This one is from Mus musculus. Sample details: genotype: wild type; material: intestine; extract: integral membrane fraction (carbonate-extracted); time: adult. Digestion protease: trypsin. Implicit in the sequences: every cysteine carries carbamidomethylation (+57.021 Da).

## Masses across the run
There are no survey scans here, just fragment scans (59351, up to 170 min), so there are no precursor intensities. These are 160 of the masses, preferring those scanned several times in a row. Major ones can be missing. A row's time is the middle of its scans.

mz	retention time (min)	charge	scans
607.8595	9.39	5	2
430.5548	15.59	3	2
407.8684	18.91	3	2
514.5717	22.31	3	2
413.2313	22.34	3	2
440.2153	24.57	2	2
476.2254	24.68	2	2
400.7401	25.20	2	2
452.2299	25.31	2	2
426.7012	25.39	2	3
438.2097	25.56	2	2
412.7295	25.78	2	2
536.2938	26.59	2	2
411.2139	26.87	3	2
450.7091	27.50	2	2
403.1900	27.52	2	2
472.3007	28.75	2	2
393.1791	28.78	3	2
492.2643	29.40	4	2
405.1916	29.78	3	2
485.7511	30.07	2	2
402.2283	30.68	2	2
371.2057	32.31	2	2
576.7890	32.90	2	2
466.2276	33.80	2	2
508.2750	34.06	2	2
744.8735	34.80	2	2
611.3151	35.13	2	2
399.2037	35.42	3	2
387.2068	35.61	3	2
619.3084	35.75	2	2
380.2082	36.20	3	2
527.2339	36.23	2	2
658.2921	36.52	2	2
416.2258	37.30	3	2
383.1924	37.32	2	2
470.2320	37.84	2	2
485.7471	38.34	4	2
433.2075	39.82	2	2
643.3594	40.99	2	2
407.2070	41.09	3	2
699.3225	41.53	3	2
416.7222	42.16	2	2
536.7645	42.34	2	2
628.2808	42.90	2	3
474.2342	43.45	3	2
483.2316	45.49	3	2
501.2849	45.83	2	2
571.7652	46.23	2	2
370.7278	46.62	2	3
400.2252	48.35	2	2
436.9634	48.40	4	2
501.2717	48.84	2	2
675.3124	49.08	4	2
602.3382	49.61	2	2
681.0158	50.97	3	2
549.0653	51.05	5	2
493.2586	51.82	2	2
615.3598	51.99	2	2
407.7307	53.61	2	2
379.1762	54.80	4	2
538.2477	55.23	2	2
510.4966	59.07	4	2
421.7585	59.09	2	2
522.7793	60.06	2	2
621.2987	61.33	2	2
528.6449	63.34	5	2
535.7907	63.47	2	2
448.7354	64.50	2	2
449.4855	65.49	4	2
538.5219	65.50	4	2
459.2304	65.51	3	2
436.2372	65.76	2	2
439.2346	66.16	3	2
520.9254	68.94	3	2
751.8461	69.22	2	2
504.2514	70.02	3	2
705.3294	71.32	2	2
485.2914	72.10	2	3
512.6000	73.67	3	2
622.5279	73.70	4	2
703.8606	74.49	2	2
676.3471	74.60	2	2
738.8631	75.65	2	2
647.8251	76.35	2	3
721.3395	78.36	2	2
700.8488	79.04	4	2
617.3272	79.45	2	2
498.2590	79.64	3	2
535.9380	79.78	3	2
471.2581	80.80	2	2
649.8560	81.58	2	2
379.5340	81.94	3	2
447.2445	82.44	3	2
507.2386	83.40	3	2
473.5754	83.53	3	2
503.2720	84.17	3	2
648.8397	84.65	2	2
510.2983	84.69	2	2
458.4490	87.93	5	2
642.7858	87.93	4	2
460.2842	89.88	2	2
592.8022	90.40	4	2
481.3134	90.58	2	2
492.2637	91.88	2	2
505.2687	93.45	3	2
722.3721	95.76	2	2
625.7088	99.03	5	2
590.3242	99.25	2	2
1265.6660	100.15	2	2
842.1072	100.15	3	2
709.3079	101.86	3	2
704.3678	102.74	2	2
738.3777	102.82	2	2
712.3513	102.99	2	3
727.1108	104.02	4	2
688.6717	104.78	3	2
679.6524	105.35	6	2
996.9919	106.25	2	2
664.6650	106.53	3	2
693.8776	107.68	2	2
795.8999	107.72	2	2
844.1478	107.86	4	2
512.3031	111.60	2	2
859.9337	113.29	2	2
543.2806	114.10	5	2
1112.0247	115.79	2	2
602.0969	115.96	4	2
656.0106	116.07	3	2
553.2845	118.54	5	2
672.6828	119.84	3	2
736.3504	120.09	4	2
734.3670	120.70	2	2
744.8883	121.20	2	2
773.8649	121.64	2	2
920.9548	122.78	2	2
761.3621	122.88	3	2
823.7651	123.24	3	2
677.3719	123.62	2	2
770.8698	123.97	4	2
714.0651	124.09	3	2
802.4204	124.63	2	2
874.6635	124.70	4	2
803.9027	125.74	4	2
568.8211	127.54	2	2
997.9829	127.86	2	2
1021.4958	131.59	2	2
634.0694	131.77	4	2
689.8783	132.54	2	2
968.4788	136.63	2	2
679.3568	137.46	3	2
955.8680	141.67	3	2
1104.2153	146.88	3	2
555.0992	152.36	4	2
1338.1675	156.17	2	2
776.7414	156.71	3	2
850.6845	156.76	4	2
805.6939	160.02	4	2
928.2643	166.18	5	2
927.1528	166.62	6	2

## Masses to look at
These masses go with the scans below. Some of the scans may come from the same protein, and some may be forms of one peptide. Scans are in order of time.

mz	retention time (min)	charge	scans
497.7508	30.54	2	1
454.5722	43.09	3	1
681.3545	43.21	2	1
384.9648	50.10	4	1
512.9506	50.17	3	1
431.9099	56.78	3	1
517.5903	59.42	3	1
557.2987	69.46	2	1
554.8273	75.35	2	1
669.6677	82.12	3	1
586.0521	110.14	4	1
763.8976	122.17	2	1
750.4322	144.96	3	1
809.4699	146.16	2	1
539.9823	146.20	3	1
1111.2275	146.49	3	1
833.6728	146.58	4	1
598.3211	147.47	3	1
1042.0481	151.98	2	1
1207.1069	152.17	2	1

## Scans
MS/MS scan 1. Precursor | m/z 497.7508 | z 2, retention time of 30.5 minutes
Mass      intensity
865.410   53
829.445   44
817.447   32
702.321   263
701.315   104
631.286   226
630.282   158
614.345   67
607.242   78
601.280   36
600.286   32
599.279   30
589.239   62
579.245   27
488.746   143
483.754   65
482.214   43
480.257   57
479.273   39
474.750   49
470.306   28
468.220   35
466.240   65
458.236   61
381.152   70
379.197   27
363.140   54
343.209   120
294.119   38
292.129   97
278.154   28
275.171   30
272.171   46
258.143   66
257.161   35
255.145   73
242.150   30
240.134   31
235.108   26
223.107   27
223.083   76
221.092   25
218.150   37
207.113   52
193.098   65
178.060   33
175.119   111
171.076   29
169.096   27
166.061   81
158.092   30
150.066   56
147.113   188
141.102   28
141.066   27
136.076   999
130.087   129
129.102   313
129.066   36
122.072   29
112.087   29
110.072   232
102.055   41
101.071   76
Potential peptides:
- [Formyl]-HGASPELQK	0.90
Assigned peaks:
101.071  immonium Q
102.055  immonium E
110.072  immonium H
129.102  y1-H2O
130.087  y1-NH3
147.113  y1
166.061  b1
223.083  b2
257.161  y2-H2O
258.143  y2-NH3
275.171  y2
294.119  b3
363.140  b4-H2O
381.152  b4
488.746  prec-H2O²⁺
589.239  b6-H2O
607.242  b6
614.345  y5
702.321  b7-H2O
829.445  y8

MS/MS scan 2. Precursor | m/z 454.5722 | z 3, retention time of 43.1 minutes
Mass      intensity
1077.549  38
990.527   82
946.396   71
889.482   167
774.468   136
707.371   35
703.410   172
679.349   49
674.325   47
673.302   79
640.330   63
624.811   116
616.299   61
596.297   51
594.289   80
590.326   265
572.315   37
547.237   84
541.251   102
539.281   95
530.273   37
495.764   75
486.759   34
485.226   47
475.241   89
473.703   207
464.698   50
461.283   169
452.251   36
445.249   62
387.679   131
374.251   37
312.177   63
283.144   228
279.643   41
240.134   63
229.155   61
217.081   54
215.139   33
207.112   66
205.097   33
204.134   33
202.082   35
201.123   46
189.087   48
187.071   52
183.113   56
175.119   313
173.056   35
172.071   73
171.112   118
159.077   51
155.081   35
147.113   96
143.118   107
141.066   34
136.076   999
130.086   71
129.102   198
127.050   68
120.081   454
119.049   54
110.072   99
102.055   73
Potential peptides:
- LGNSTDALESAKR	0.99
Assigned peaks:
102.055  immonium E
143.118  a2
171.112  b2
175.119  y1
374.251  y3
461.283  y4
486.759  y9-H2O²⁺
495.764  y9²⁺
530.273  y10-H2O²⁺
539.281  y10²⁺
572.315  y5-H2O
590.326  y5
596.297  y11²⁺
616.299  y12-NH3²⁺
624.811  y12²⁺
703.410  y6
889.482  y8
990.527  y9
1077.549  y10

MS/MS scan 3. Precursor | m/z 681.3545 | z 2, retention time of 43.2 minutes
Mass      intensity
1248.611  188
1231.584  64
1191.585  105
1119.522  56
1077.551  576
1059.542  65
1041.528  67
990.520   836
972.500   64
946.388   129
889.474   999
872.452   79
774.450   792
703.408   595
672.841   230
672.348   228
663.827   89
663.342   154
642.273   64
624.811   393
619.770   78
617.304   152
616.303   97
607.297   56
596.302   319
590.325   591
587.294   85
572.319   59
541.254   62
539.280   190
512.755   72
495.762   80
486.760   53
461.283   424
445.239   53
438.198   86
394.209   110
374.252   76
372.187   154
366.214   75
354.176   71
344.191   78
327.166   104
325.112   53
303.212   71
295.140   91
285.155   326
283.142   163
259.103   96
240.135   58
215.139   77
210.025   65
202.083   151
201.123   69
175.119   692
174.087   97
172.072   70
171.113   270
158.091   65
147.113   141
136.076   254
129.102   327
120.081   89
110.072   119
Same neutral mass as scan 2, at another charge and at about the same time. The peaks in common include that scan's y6, y8, y9, y9²⁺, y10, y10²⁺, y11²⁺ and y12²⁺.
Potential peptides:
- LGNSTDALESAKR	0.99
Assigned peaks:
158.091  y1-NH3
171.113  b2
172.072  internal-GN
174.087  internal-NS-CO
175.119  y1
202.083  internal-NS
259.103  internal-GNS
285.155  b3
303.212  y2
344.191  a4
354.176  b4-H2O
372.187  b4
374.252  y3
445.239  y8²⁺
461.283  y4
486.760  y9-H2O²⁺
495.762  y9²⁺
539.280  y10²⁺
572.319  y5-H2O
587.294  y11-H2O²⁺
590.325  y5
596.302  y11²⁺
616.303  y12-NH3²⁺
624.811  y12²⁺
642.273  b7-NH3
672.348  prec-H2O²⁺
672.841  prec-NH3²⁺
703.408  y6
774.450  y7
872.452  y8-NH3
889.474  y8
972.500  y9-H2O
990.520  y9
1059.542  y10-H2O
1077.551  y10
1191.585  y11
1231.584  y12-NH3
1248.611  y12

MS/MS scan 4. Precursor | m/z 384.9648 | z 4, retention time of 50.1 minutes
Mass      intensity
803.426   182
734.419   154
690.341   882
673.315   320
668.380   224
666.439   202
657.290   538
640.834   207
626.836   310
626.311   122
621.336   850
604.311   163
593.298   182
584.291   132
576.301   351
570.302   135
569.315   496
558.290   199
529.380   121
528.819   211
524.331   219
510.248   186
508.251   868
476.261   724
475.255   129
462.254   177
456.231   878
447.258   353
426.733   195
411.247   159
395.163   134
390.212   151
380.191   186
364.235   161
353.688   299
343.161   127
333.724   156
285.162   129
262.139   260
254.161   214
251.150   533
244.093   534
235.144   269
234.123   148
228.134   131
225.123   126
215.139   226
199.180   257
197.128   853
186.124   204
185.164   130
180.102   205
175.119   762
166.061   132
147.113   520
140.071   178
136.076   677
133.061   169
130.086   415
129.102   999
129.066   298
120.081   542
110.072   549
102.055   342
Potential peptides:
- LLHEQIINEGKDK	0.98
Assigned peaks:
102.055  immonium E
110.072  immonium H
129.102  y1-H2O
130.086  y1-NH3
147.113  y1
199.180  a2
262.139  y2
364.235  b3
380.191  internal-LHE
447.258  y4
475.255  y12³⁺
508.251  internal-LHEQ
558.290  y5-H2O
576.301  y5
604.311  b5-NH3
621.336  b5
673.315  y6-NH3
690.341  y6
734.419  b6
803.426  y7

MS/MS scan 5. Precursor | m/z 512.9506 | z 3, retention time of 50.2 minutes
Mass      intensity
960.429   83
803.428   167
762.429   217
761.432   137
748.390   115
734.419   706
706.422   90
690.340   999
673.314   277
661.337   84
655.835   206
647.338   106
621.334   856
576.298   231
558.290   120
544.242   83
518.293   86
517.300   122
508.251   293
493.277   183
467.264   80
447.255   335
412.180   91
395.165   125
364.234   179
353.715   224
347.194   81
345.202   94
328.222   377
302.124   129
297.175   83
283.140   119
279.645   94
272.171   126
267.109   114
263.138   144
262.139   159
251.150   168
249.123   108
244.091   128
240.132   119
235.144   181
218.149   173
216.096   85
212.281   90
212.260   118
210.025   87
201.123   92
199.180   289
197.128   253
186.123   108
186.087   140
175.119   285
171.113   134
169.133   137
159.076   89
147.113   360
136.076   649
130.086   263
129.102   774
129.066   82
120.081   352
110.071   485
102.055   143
The same neutral mass as scan 4, in a different charge state and at about the same time. Recurring here: that scan's b5, b6, y1, y2, y4, y5, y6 and y7.
Potential peptides:
- LLHEQIINEGKDK	0.99
Assigned peaks:
102.055  immonium E
110.071  immonium H
129.102  y1-H2O
130.086  y1-NH3
147.113  y1
186.123  internal-GK
199.180  a2
216.096  internal-NE-CO
244.091  internal-NE
251.150  internal-LH
262.139  y2
267.109  internal-HE
279.645  y5-H2O²⁺
364.234  b3
395.165  internal-HEQ
447.255  y4
493.277  b4
508.251  internal-LHEQ
558.290  y5-H2O
576.298  y5
621.334  b5
655.835  y11²⁺
673.314  y6-NH3
690.340  y6
706.422  a6
734.419  b6
803.428  y7

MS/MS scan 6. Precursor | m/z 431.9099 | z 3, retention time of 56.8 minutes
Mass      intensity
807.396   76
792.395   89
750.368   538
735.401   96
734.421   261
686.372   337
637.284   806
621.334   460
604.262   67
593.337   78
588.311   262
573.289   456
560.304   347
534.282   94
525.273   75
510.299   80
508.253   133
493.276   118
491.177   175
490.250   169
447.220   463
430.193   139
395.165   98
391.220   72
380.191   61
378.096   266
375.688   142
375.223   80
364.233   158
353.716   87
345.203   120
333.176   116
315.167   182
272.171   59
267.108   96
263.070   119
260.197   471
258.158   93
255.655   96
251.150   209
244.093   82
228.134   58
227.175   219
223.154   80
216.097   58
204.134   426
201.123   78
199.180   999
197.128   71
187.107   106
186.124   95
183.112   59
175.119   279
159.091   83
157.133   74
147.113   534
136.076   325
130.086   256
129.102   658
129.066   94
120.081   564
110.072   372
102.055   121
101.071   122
Compared with scan 5, the neutral mass is about 243.12 Da lighter. Shared peaks include that scan's b3, b4, b5, b6 and y1. Moved by the same mass, divided by the ion's charge: scan 5's y4 to 204.134 (y2 here), y5 to 333.176 (y3 here), y6 to 447.220 (y4 here), y7 to 560.304 (y5 here), y11²⁺ to 534.282 (y9²⁺ here).
Potential peptides:
- LLHEQIINEGK	0.99
Assigned peaks:
101.071  immonium Q
102.055  immonium E
110.072  immonium H
129.102  y1-H2O
130.086  y1-NH3
147.113  y1
186.124  y2-H2O
187.107  y2-NH3
199.180  a2
204.134  y2
227.175  b2
315.167  y3-H2O
333.176  y3
364.233  b3
380.191  internal-LHE
395.165  internal-HEQ
430.193  y4-NH3
447.220  y4
493.276  b4
508.253  internal-LHEQ
525.273  y9-H2O²⁺
534.282  y9²⁺
560.304  y5
593.337  a5
621.334  b5
734.421  b6
Likely interfering peptide: LLM[Oxidation]DDLK (2+), giving y2 260.197, y3 375.223, y4 490.250, b5 604.262, y5 637.284, y6 750.368

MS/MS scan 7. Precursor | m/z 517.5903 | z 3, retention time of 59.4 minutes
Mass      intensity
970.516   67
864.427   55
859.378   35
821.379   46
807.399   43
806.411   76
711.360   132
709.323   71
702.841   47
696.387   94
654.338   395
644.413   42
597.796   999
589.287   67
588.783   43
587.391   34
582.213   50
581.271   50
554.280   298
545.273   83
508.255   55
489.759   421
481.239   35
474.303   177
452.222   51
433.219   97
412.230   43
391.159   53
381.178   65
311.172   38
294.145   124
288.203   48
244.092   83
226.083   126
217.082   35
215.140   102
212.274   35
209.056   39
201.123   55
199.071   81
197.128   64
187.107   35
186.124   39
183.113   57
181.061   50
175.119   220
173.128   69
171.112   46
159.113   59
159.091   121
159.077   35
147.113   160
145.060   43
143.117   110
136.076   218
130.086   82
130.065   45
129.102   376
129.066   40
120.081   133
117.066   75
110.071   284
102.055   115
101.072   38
Potential peptides:
- ENLSELRQENYR	0.99
Assigned peaks:
101.072  immonium Q
102.055  a1
136.076  immonium Y
173.128  internal-LS-CO
175.119  y1
183.113  internal-LS-H2O
199.071  internal-SE-H2O
201.123  internal-LS
217.082  internal-SE
226.083  b2-H2O
244.092  b2
433.219  y6²⁺
452.222  y3
489.759  y7²⁺
545.273  y8-H2O²⁺
554.280  y8²⁺
581.271  y4
589.287  y9-NH3²⁺
597.796  y9²⁺
654.338  y10²⁺
702.841  y11-NH3²⁺
709.323  y5
711.360  y11²⁺

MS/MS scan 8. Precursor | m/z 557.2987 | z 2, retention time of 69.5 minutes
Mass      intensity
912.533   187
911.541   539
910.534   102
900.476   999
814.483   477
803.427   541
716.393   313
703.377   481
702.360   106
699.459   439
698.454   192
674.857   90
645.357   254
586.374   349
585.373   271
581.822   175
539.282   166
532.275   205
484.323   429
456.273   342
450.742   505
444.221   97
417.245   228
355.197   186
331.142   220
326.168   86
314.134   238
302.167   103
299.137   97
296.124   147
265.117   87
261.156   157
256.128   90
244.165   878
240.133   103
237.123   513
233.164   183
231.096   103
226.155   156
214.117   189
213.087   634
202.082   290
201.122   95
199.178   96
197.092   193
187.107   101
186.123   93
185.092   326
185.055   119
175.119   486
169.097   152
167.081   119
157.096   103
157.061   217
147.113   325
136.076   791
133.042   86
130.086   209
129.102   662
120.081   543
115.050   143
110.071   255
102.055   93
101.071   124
Potential peptides:
- VNPSALDLER	0.99
Assigned peaks:
102.055  immonium E
175.119  y1
186.123  a2
197.092  b2-NH3
214.117  b2
256.128  internal-PSA
417.245  y3
450.742  y8²⁺
532.275  y4
645.357  y5
716.393  y6
803.427  y7
900.476  y8
Likely interfering peptide: SNPDITPVLR (2+), giving b2 202.082, b3 299.137, y4 484.323, y5 585.373, y6 698.454, y8 910.534

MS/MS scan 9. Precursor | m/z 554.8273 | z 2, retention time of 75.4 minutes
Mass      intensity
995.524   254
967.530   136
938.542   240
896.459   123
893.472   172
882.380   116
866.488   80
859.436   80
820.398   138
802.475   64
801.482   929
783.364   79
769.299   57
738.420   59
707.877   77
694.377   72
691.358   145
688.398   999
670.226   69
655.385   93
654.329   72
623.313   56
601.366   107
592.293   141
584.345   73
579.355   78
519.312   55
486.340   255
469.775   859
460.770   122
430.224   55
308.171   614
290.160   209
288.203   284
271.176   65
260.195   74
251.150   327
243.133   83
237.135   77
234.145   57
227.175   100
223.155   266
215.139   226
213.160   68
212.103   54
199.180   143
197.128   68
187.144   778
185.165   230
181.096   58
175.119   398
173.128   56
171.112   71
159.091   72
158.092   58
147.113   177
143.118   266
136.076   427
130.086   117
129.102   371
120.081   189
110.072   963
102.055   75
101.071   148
Potential peptides:
- AVHLSDVVLR	0.99
Assigned peaks:
110.072  immonium H
143.118  a2
158.092  y1-NH3
171.112  b2
175.119  y1
185.165  internal-VL-CO
213.160  internal-VL
223.155  internal-HL-CO
237.135  internal-VH
251.150  internal-HL
271.176  y2-NH3
288.203  y2
290.160  b3-H2O
308.171  b3
460.770  y8-H2O²⁺
469.775  y8²⁺
486.340  y4
519.312  y9²⁺
584.345  y5-NH3
601.366  y5
623.313  b6
688.398  y6
801.482  y7
938.542  y8

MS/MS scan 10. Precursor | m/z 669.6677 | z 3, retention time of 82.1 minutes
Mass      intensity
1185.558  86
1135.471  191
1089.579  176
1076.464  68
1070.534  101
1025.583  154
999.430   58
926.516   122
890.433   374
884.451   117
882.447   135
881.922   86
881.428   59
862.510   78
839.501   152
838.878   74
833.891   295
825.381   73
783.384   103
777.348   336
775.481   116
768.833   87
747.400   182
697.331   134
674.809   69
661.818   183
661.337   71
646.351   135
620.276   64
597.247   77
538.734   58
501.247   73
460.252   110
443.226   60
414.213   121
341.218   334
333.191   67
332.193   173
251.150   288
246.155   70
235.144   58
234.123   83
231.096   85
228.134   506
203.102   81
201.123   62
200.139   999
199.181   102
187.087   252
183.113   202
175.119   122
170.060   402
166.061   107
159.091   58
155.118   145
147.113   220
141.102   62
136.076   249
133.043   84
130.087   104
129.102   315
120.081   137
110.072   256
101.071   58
Potential peptides:
- NLLLCAHDWHTSVQGQK	0.99
Assigned peaks:
101.071  immonium Q
110.072  immonium H
129.102  y1-H2O
130.087  y1-NH3
133.043  immonium C(cam)
147.113  y1
159.091  immonium W
200.139  a2
228.134  b2
332.193  y3
341.218  b3
443.226  y4-NH3
460.252  y4
646.351  y6
661.818  y11²⁺
697.331  y12²⁺
747.400  y7
768.833  y13-NH3²⁺
777.348  y13²⁺
825.381  y14-NH3²⁺
833.891  y14²⁺
881.428  y15-H2O²⁺
881.922  y15-NH3²⁺
884.451  y8
890.433  y15²⁺
1070.534  y9
1185.558  y10
Likely interfering peptide: IHYSPPLPM[Oxidation]LR (2+), giving y1 175.119, b2 251.150, b3 414.213, b4 501.247, y8 926.516, y9 1089.579

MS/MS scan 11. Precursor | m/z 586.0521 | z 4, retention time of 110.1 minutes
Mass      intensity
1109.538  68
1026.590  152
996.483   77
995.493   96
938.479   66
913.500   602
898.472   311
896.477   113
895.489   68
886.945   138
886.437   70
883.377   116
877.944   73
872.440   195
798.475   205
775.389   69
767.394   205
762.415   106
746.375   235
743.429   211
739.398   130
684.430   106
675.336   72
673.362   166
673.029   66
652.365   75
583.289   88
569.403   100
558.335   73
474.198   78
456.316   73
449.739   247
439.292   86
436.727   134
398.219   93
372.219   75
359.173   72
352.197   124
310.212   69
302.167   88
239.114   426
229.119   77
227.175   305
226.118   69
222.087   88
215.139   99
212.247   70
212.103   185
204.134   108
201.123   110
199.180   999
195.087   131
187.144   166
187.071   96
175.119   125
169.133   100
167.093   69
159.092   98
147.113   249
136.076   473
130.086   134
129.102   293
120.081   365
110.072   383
Potential peptides: none found

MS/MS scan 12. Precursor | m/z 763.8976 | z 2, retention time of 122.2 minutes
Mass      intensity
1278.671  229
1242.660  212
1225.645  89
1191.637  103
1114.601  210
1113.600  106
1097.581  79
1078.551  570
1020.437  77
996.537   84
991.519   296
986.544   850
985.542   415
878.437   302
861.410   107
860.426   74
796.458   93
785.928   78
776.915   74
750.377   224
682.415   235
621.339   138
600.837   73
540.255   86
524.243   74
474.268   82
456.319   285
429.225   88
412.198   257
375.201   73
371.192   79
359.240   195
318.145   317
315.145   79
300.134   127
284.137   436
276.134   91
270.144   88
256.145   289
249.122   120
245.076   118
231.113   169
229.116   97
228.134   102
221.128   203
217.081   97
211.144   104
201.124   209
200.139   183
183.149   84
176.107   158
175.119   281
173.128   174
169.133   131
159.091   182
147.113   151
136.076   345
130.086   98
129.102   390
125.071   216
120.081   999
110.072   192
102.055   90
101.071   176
Potential peptides:
- FTSLSLQEFDIAR	0.99
Assigned peaks:
101.071  immonium Q
102.055  immonium E
120.081  immonium F
175.119  y1
221.128  a2
231.113  b2-H2O
249.122  b2
318.145  b3-H2O
359.240  y3
371.192  internal-LQE
474.268  y4
621.339  y5
750.377  y6
860.426  y7-H2O
861.410  y7-NH3
878.437  y7
991.519  y8
1078.551  y9
1191.637  y10
1278.671  y11
Likely interfering peptide: IKKPLDFETQPVSSIVFQAENPEPLVK (4+), giving y1 147.113, y4 456.319, y6 682.415, y7 796.458, y9 996.537

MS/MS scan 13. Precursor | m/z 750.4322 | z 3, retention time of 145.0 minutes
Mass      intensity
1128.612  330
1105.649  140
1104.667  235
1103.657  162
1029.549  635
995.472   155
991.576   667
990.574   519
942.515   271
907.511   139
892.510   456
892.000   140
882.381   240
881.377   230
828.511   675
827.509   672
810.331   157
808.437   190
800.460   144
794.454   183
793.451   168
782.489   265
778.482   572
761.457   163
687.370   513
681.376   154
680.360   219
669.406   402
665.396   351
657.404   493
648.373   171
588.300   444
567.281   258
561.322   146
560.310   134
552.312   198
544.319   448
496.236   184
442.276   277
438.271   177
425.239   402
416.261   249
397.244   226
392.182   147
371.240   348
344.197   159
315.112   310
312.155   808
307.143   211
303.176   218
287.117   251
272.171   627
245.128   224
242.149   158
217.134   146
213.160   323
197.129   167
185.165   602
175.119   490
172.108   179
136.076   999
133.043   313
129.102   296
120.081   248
Potential peptides:
- NPGAVLLLPFVVSCINLAVPR	0.99
Assigned peaks:
120.081  immonium F
133.043  immonium C(cam)
175.119  y1
272.171  y2
344.197  internal-PFV
371.240  y3
438.271  internal-PGAVL
442.276  y4
552.312  b6
648.373  b7-NH3
665.396  b7
669.406  y6
761.457  b8-NH3
778.482  b8
782.489  y7
942.515  y8
1029.549  y9
1103.657  b11-H2O
1128.612  y10
Likely interfering peptide: IVPVDIYVPGCPPTAEALLYGILQLQR (4+), giving b2 213.160, y2 303.176, y3 416.261, y4 544.319, y5 657.404, y7 827.509, y8 990.574

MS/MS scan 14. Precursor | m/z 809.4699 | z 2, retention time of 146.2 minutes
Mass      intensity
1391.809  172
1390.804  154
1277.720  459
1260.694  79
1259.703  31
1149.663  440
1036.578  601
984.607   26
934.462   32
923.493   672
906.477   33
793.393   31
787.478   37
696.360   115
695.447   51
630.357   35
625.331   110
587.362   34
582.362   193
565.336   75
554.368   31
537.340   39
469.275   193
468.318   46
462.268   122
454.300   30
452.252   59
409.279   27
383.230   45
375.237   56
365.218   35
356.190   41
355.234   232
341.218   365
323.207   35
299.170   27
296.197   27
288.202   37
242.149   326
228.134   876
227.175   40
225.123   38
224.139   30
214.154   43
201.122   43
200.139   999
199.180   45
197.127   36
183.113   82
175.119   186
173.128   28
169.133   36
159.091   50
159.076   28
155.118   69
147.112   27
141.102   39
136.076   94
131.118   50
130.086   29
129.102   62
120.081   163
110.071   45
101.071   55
Potential peptides:
- NIIQLIINAYSSIR	0.99
Assigned peaks:
101.071  immonium Q
136.076  immonium Y
173.128  internal-SI-CO
175.119  y1
183.113  internal-SI-H2O
199.180  internal-II-CO
200.139  a2
201.122  internal-SI
214.154  internal-IQ-CO
227.175  internal-II
228.134  b2
242.149  internal-IQ
288.202  y2
299.170  internal-INA
323.207  b3-H2O
341.218  b3
355.234  internal-IIQ
375.237  y3
452.252  b4-NH3
454.300  internal-LIIN
462.268  y4
468.318  internal-IIQL
469.275  b4
554.368  a5
565.336  b5-NH3
582.362  b5
625.331  y5
630.357  y11-H2O²⁺
695.447  b6
696.360  y6
906.477  y8-NH3
923.493  y8
1036.578  y9
1149.663  y10
1259.703  y11-H2O
1260.694  y11-NH3
1277.720  y11
1390.804  y12
1391.809  y12 13C

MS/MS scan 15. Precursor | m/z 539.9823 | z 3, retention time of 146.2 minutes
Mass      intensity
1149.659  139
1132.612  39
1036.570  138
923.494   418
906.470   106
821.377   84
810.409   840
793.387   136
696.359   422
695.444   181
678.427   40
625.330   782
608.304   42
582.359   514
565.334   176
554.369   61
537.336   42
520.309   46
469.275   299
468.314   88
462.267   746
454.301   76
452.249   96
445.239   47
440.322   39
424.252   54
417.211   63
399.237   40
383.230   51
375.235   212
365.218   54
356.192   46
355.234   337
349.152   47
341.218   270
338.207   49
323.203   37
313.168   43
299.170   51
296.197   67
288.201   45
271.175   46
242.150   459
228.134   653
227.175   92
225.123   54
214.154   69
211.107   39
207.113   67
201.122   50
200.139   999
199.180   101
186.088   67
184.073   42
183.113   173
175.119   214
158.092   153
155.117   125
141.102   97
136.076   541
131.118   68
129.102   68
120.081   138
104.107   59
Same neutral mass as scan 14, in a different charge state and at about the same time. Shared peaks include scan 14's y1, y2, y3, y4, y5, y8, y9 and y10.
Potential peptides:
- NIIQLIINAYSSIR	0.99
Assigned peaks:
136.076  immonium Y
158.092  y1-NH3
175.119  y1
183.113  internal-SI-H2O
186.088  internal-NA
199.180  internal-II-CO
200.139  a2
201.122  internal-SI
211.107  b2-NH3
214.154  internal-IQ-CO
227.175  internal-II
228.134  b2
242.150  internal-IQ
271.175  y2-NH3
288.201  y2
299.170  internal-INA
313.168  y5²⁺
323.203  b3-H2O
341.218  b3
349.152  internal-NAY
355.234  internal-IIQ
375.235  y3
445.239  y4-NH3
452.249  b4-NH3
454.301  internal-LIIN
462.267  y4
468.314  internal-IIQL
469.275  b4
554.369  a5
565.334  b5-NH3
582.359  b5
608.304  y5-NH3
625.330  y5
695.444  b6
793.387  y7-NH3
810.409  y7
906.470  y8-NH3
923.494  y8
1036.570  y9
1149.659  y10

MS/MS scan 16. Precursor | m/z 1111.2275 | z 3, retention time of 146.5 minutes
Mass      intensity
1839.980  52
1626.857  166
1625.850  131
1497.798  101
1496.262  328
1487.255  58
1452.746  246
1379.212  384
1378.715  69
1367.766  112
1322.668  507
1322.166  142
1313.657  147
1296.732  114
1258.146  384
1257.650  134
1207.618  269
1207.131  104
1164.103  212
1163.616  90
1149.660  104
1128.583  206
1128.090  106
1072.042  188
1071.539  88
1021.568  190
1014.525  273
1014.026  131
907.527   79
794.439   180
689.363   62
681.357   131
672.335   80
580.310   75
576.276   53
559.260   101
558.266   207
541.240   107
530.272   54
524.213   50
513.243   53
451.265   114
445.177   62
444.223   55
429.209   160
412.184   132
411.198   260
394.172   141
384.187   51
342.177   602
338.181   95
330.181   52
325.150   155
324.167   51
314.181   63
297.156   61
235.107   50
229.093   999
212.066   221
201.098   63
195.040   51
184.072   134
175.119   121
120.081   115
Potential peptides:
- NNLSFIETSALDSTNVEEAFKNILTEIYR	0.99
Assigned peaks:
120.081  immonium F
175.119  y1
201.098  a2
212.066  b2-NH3
229.093  b2
235.107  internal-SF
314.181  a3
324.167  b3-H2O
325.150  b3-NH3
338.181  y2
342.177  b3
411.198  b4-H2O
412.184  b4-NH3
429.209  b4
451.265  y3
558.266  b5-H2O
576.276  b5
580.310  y4
672.335  b6-NH3
681.357  y5
689.363  b6
794.439  y6
907.527  y7
1014.026  y17²⁺
1014.525  y17²⁺ 13C
1021.568  y8
1071.539  y18²⁺
1072.042  y18²⁺ 13C
1128.090  y19²⁺
1128.583  y19²⁺ 13C
1149.660  y9
1163.616  y20²⁺
1207.131  y21²⁺
1257.650  y22²⁺
1258.146  y22²⁺ 13C
1296.732  y10
1313.657  y23-NH3²⁺
1322.166  y23²⁺
1367.766  y11
1378.715  y24²⁺
1487.255  y26-NH3²⁺
1625.850  y13
1626.857  y13 13C

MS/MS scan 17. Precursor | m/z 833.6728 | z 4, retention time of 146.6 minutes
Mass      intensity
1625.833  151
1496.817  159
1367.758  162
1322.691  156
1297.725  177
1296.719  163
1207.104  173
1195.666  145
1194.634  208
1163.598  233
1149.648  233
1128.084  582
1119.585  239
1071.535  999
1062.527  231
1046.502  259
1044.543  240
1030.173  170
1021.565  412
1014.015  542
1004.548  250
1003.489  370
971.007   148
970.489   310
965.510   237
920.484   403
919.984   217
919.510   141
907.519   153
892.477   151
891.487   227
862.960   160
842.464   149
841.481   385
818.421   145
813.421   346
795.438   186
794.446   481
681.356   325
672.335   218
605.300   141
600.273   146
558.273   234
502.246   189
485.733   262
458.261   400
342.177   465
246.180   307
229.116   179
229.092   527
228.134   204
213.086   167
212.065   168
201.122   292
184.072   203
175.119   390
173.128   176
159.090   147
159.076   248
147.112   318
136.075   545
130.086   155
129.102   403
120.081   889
Same neutral mass as scan 16, at another charge and at about the same time. Recurring here: that scan's y10, y11, y13, y17²⁺, y18²⁺, y19²⁺, y20²⁺ and y21²⁺.
Potential peptides:
- NNLSFIETSALDSTNVEEAFKNILTEIYR	0.99
Assigned peaks:
120.081  immonium F
136.075  immonium Y
159.076  internal-SA
173.128  internal-LS-CO
175.119  y1
201.122  internal-LS
212.065  b2-NH3
228.134  internal-NL
229.092  b2
229.116  internal-LD
342.177  b3
558.273  b5-H2O
672.335  b6-NH3
681.356  y5
794.446  y6
813.421  y13²⁺
862.960  y14²⁺
907.519  y7
919.984  y15²⁺
920.484  y15²⁺ 13C
1004.548  y8-NH3
1014.015  y17²⁺
1021.565  y8
1062.527  y18-H2O²⁺
1071.535  y18²⁺
1119.585  y19-NH3²⁺
1128.084  y19²⁺
1149.648  y9
1163.598  y20²⁺
1207.104  y21²⁺
1296.719  y10
1297.725  y10 13C
1367.758  y11
1496.817  y12
1625.833  y13

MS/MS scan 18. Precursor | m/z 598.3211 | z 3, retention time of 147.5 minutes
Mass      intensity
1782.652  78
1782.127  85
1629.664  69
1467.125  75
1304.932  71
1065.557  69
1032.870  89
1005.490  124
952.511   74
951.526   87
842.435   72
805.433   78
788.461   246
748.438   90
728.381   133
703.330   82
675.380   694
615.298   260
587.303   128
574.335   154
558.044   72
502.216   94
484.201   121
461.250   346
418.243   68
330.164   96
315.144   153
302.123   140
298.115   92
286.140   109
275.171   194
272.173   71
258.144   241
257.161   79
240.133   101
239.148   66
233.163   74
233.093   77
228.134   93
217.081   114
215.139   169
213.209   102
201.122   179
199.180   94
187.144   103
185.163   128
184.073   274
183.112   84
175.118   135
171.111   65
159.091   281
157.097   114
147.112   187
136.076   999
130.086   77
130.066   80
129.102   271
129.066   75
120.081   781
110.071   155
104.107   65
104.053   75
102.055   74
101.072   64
Potential peptides:
- N[Deamidated]GLSELLNYITLWQK	0.98
Assigned peaks:
101.072  immonium Q
102.055  immonium E
129.102  y1-H2O
130.086  y1-NH3
136.076  immonium Y
147.112  y1
159.091  immonium W
171.111  internal-GL
183.112  internal-LS-H2O
187.144  internal-IT-CO
201.122  internal-LS
215.139  internal-IT
217.081  internal-SE
228.134  internal-LN
257.161  y2-H2O
258.144  a3
275.171  y2
286.140  b3
315.144  internal-WQ
330.164  internal-LSE
461.250  y3
484.201  b5-H2O
502.216  b5
574.335  y4
587.303  a6
615.298  b6
675.380  y5
728.381  b7
788.461  y6
842.435  b8
951.526  y7
1005.490  b9
1065.557  y8

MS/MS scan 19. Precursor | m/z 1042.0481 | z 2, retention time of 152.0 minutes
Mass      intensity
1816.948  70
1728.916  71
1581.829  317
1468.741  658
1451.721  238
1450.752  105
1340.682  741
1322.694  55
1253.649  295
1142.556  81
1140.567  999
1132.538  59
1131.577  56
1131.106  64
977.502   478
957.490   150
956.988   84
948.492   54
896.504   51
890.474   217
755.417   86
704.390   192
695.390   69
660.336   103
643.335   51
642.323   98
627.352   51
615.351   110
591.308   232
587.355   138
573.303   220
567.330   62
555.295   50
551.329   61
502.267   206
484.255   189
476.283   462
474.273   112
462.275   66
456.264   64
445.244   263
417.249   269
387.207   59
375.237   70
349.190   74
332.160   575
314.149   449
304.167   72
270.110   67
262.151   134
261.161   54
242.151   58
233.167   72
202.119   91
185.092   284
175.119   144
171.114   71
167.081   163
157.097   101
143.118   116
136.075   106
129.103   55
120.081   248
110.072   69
Potential peptides:
- GLPSFIQSIYSWIDTLSR	0.99
Assigned peaks:
120.081  immonium F
136.075  immonium Y
143.118  a2
157.097  internal-PS-CO
167.081  internal-PS-H2O
171.114  b2
175.119  y1
185.092  internal-PS
233.167  internal-FI-CO
242.151  internal-IQ
261.161  internal-FI
262.151  y2
314.149  internal-PSF-H2O
332.160  internal-PSF
375.237  y3
445.244  internal-LPSF
474.273  a5
476.283  y4
484.255  b5-H2O
502.267  b5
573.303  y5-H2O
587.355  a6
591.308  y5
615.351  b6
660.336  internal-PSFIQS
704.390  y6
890.474  y7
948.492  y16-NH3²⁺
956.988  y16²⁺
957.490  y16²⁺ 13C
977.502  y8
1140.567  y9
1253.649  y10
1340.682  y11
1450.752  y12-H2O
1451.721  y12-NH3
1468.741  y12
1581.829  y13
1728.916  y14

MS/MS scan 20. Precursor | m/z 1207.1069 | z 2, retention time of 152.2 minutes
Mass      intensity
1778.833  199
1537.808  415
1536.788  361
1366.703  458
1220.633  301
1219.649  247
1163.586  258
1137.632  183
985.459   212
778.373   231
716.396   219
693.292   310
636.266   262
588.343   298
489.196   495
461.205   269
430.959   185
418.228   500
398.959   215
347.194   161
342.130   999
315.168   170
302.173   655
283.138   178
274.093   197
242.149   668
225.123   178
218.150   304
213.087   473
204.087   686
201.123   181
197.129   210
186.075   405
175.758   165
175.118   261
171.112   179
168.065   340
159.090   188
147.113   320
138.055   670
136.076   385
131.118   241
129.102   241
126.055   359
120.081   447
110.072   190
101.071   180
Potential peptides:
- IQPDEFFGIFDQFLQAVAEAK	0.99
Assigned peaks:
101.071  immonium Q
120.081  immonium F
129.102  y1-H2O
147.113  y1
201.123  y2-NH3
218.150  y2
225.123  b2-NH3
242.149  b2
342.130  internal-PDE
347.194  y3
418.228  y4
489.196  internal-PDEF
588.343  y6
636.266  internal-PDEFF
693.292  internal-PDEFFG
716.396  y7
1219.649  y11
1366.703  y12
1536.788  y14

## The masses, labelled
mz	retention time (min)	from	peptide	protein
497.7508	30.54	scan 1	[Formyl]-HGASPELQK	Pex11b
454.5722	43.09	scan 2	LGNSTDALESAKR	Pex11b
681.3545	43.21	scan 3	LGNSTDALESAKR	Pex11b
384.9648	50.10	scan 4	LLHEQIINEGKDK	Tmc5
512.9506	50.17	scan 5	LLHEQIINEGKDK	Tmc5
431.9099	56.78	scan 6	LLHEQIINEGK	Tmc5
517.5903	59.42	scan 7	ENLSELRQENYR	Tmc5
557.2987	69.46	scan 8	VNPSALDLER	Tmc5
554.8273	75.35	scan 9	AVHLSDVVLR	Pex11b
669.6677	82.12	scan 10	NLLLCAHDWHTSVQGQK	Tmc5
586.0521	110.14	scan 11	unlabelled	-
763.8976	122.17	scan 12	FTSLSLQEFDIAR	Tmc5
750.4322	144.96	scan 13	NPGAVLLLPFVVSCINLAVPR	Tmc5
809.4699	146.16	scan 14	NIIQLIINAYSSIR	Itgb5
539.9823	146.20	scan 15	NIIQLIINAYSSIR	Itgb5
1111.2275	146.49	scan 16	NNLSFIETSALDSTNVEEAFKNILTEIYR	Rab11b
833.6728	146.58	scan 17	NNLSFIETSALDSTNVEEAFKNILTEIYR	Rab11b
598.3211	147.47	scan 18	N[Deamidated]GLSELLNYITLWQK	Tmc5
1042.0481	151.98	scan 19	GLPSFIQSIYSWIDTLSR	Tmc5
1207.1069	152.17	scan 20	IQPDEFFGIFDQFLQAVAEAK	Daam1

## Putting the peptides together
- Scans 1, 2, 3 and 9: 3 peptides of Peroxisomal membrane protein 11B (Pex11b, Q9Z210). These scans cover residues 35-43 and 61-83 of its 259 residues.
- Scans 4, 5, 6, 7, 8, 10, 12, 13, 18 and 19: 9 peptides of Transmembrane channel-like protein 5 (Tmc5, Q32NZ6). These scans cover residues 298-314, 381-395, 557-568, 615-635, 724-736, 831-848, 896-908 and 925-934 of its 967 residues.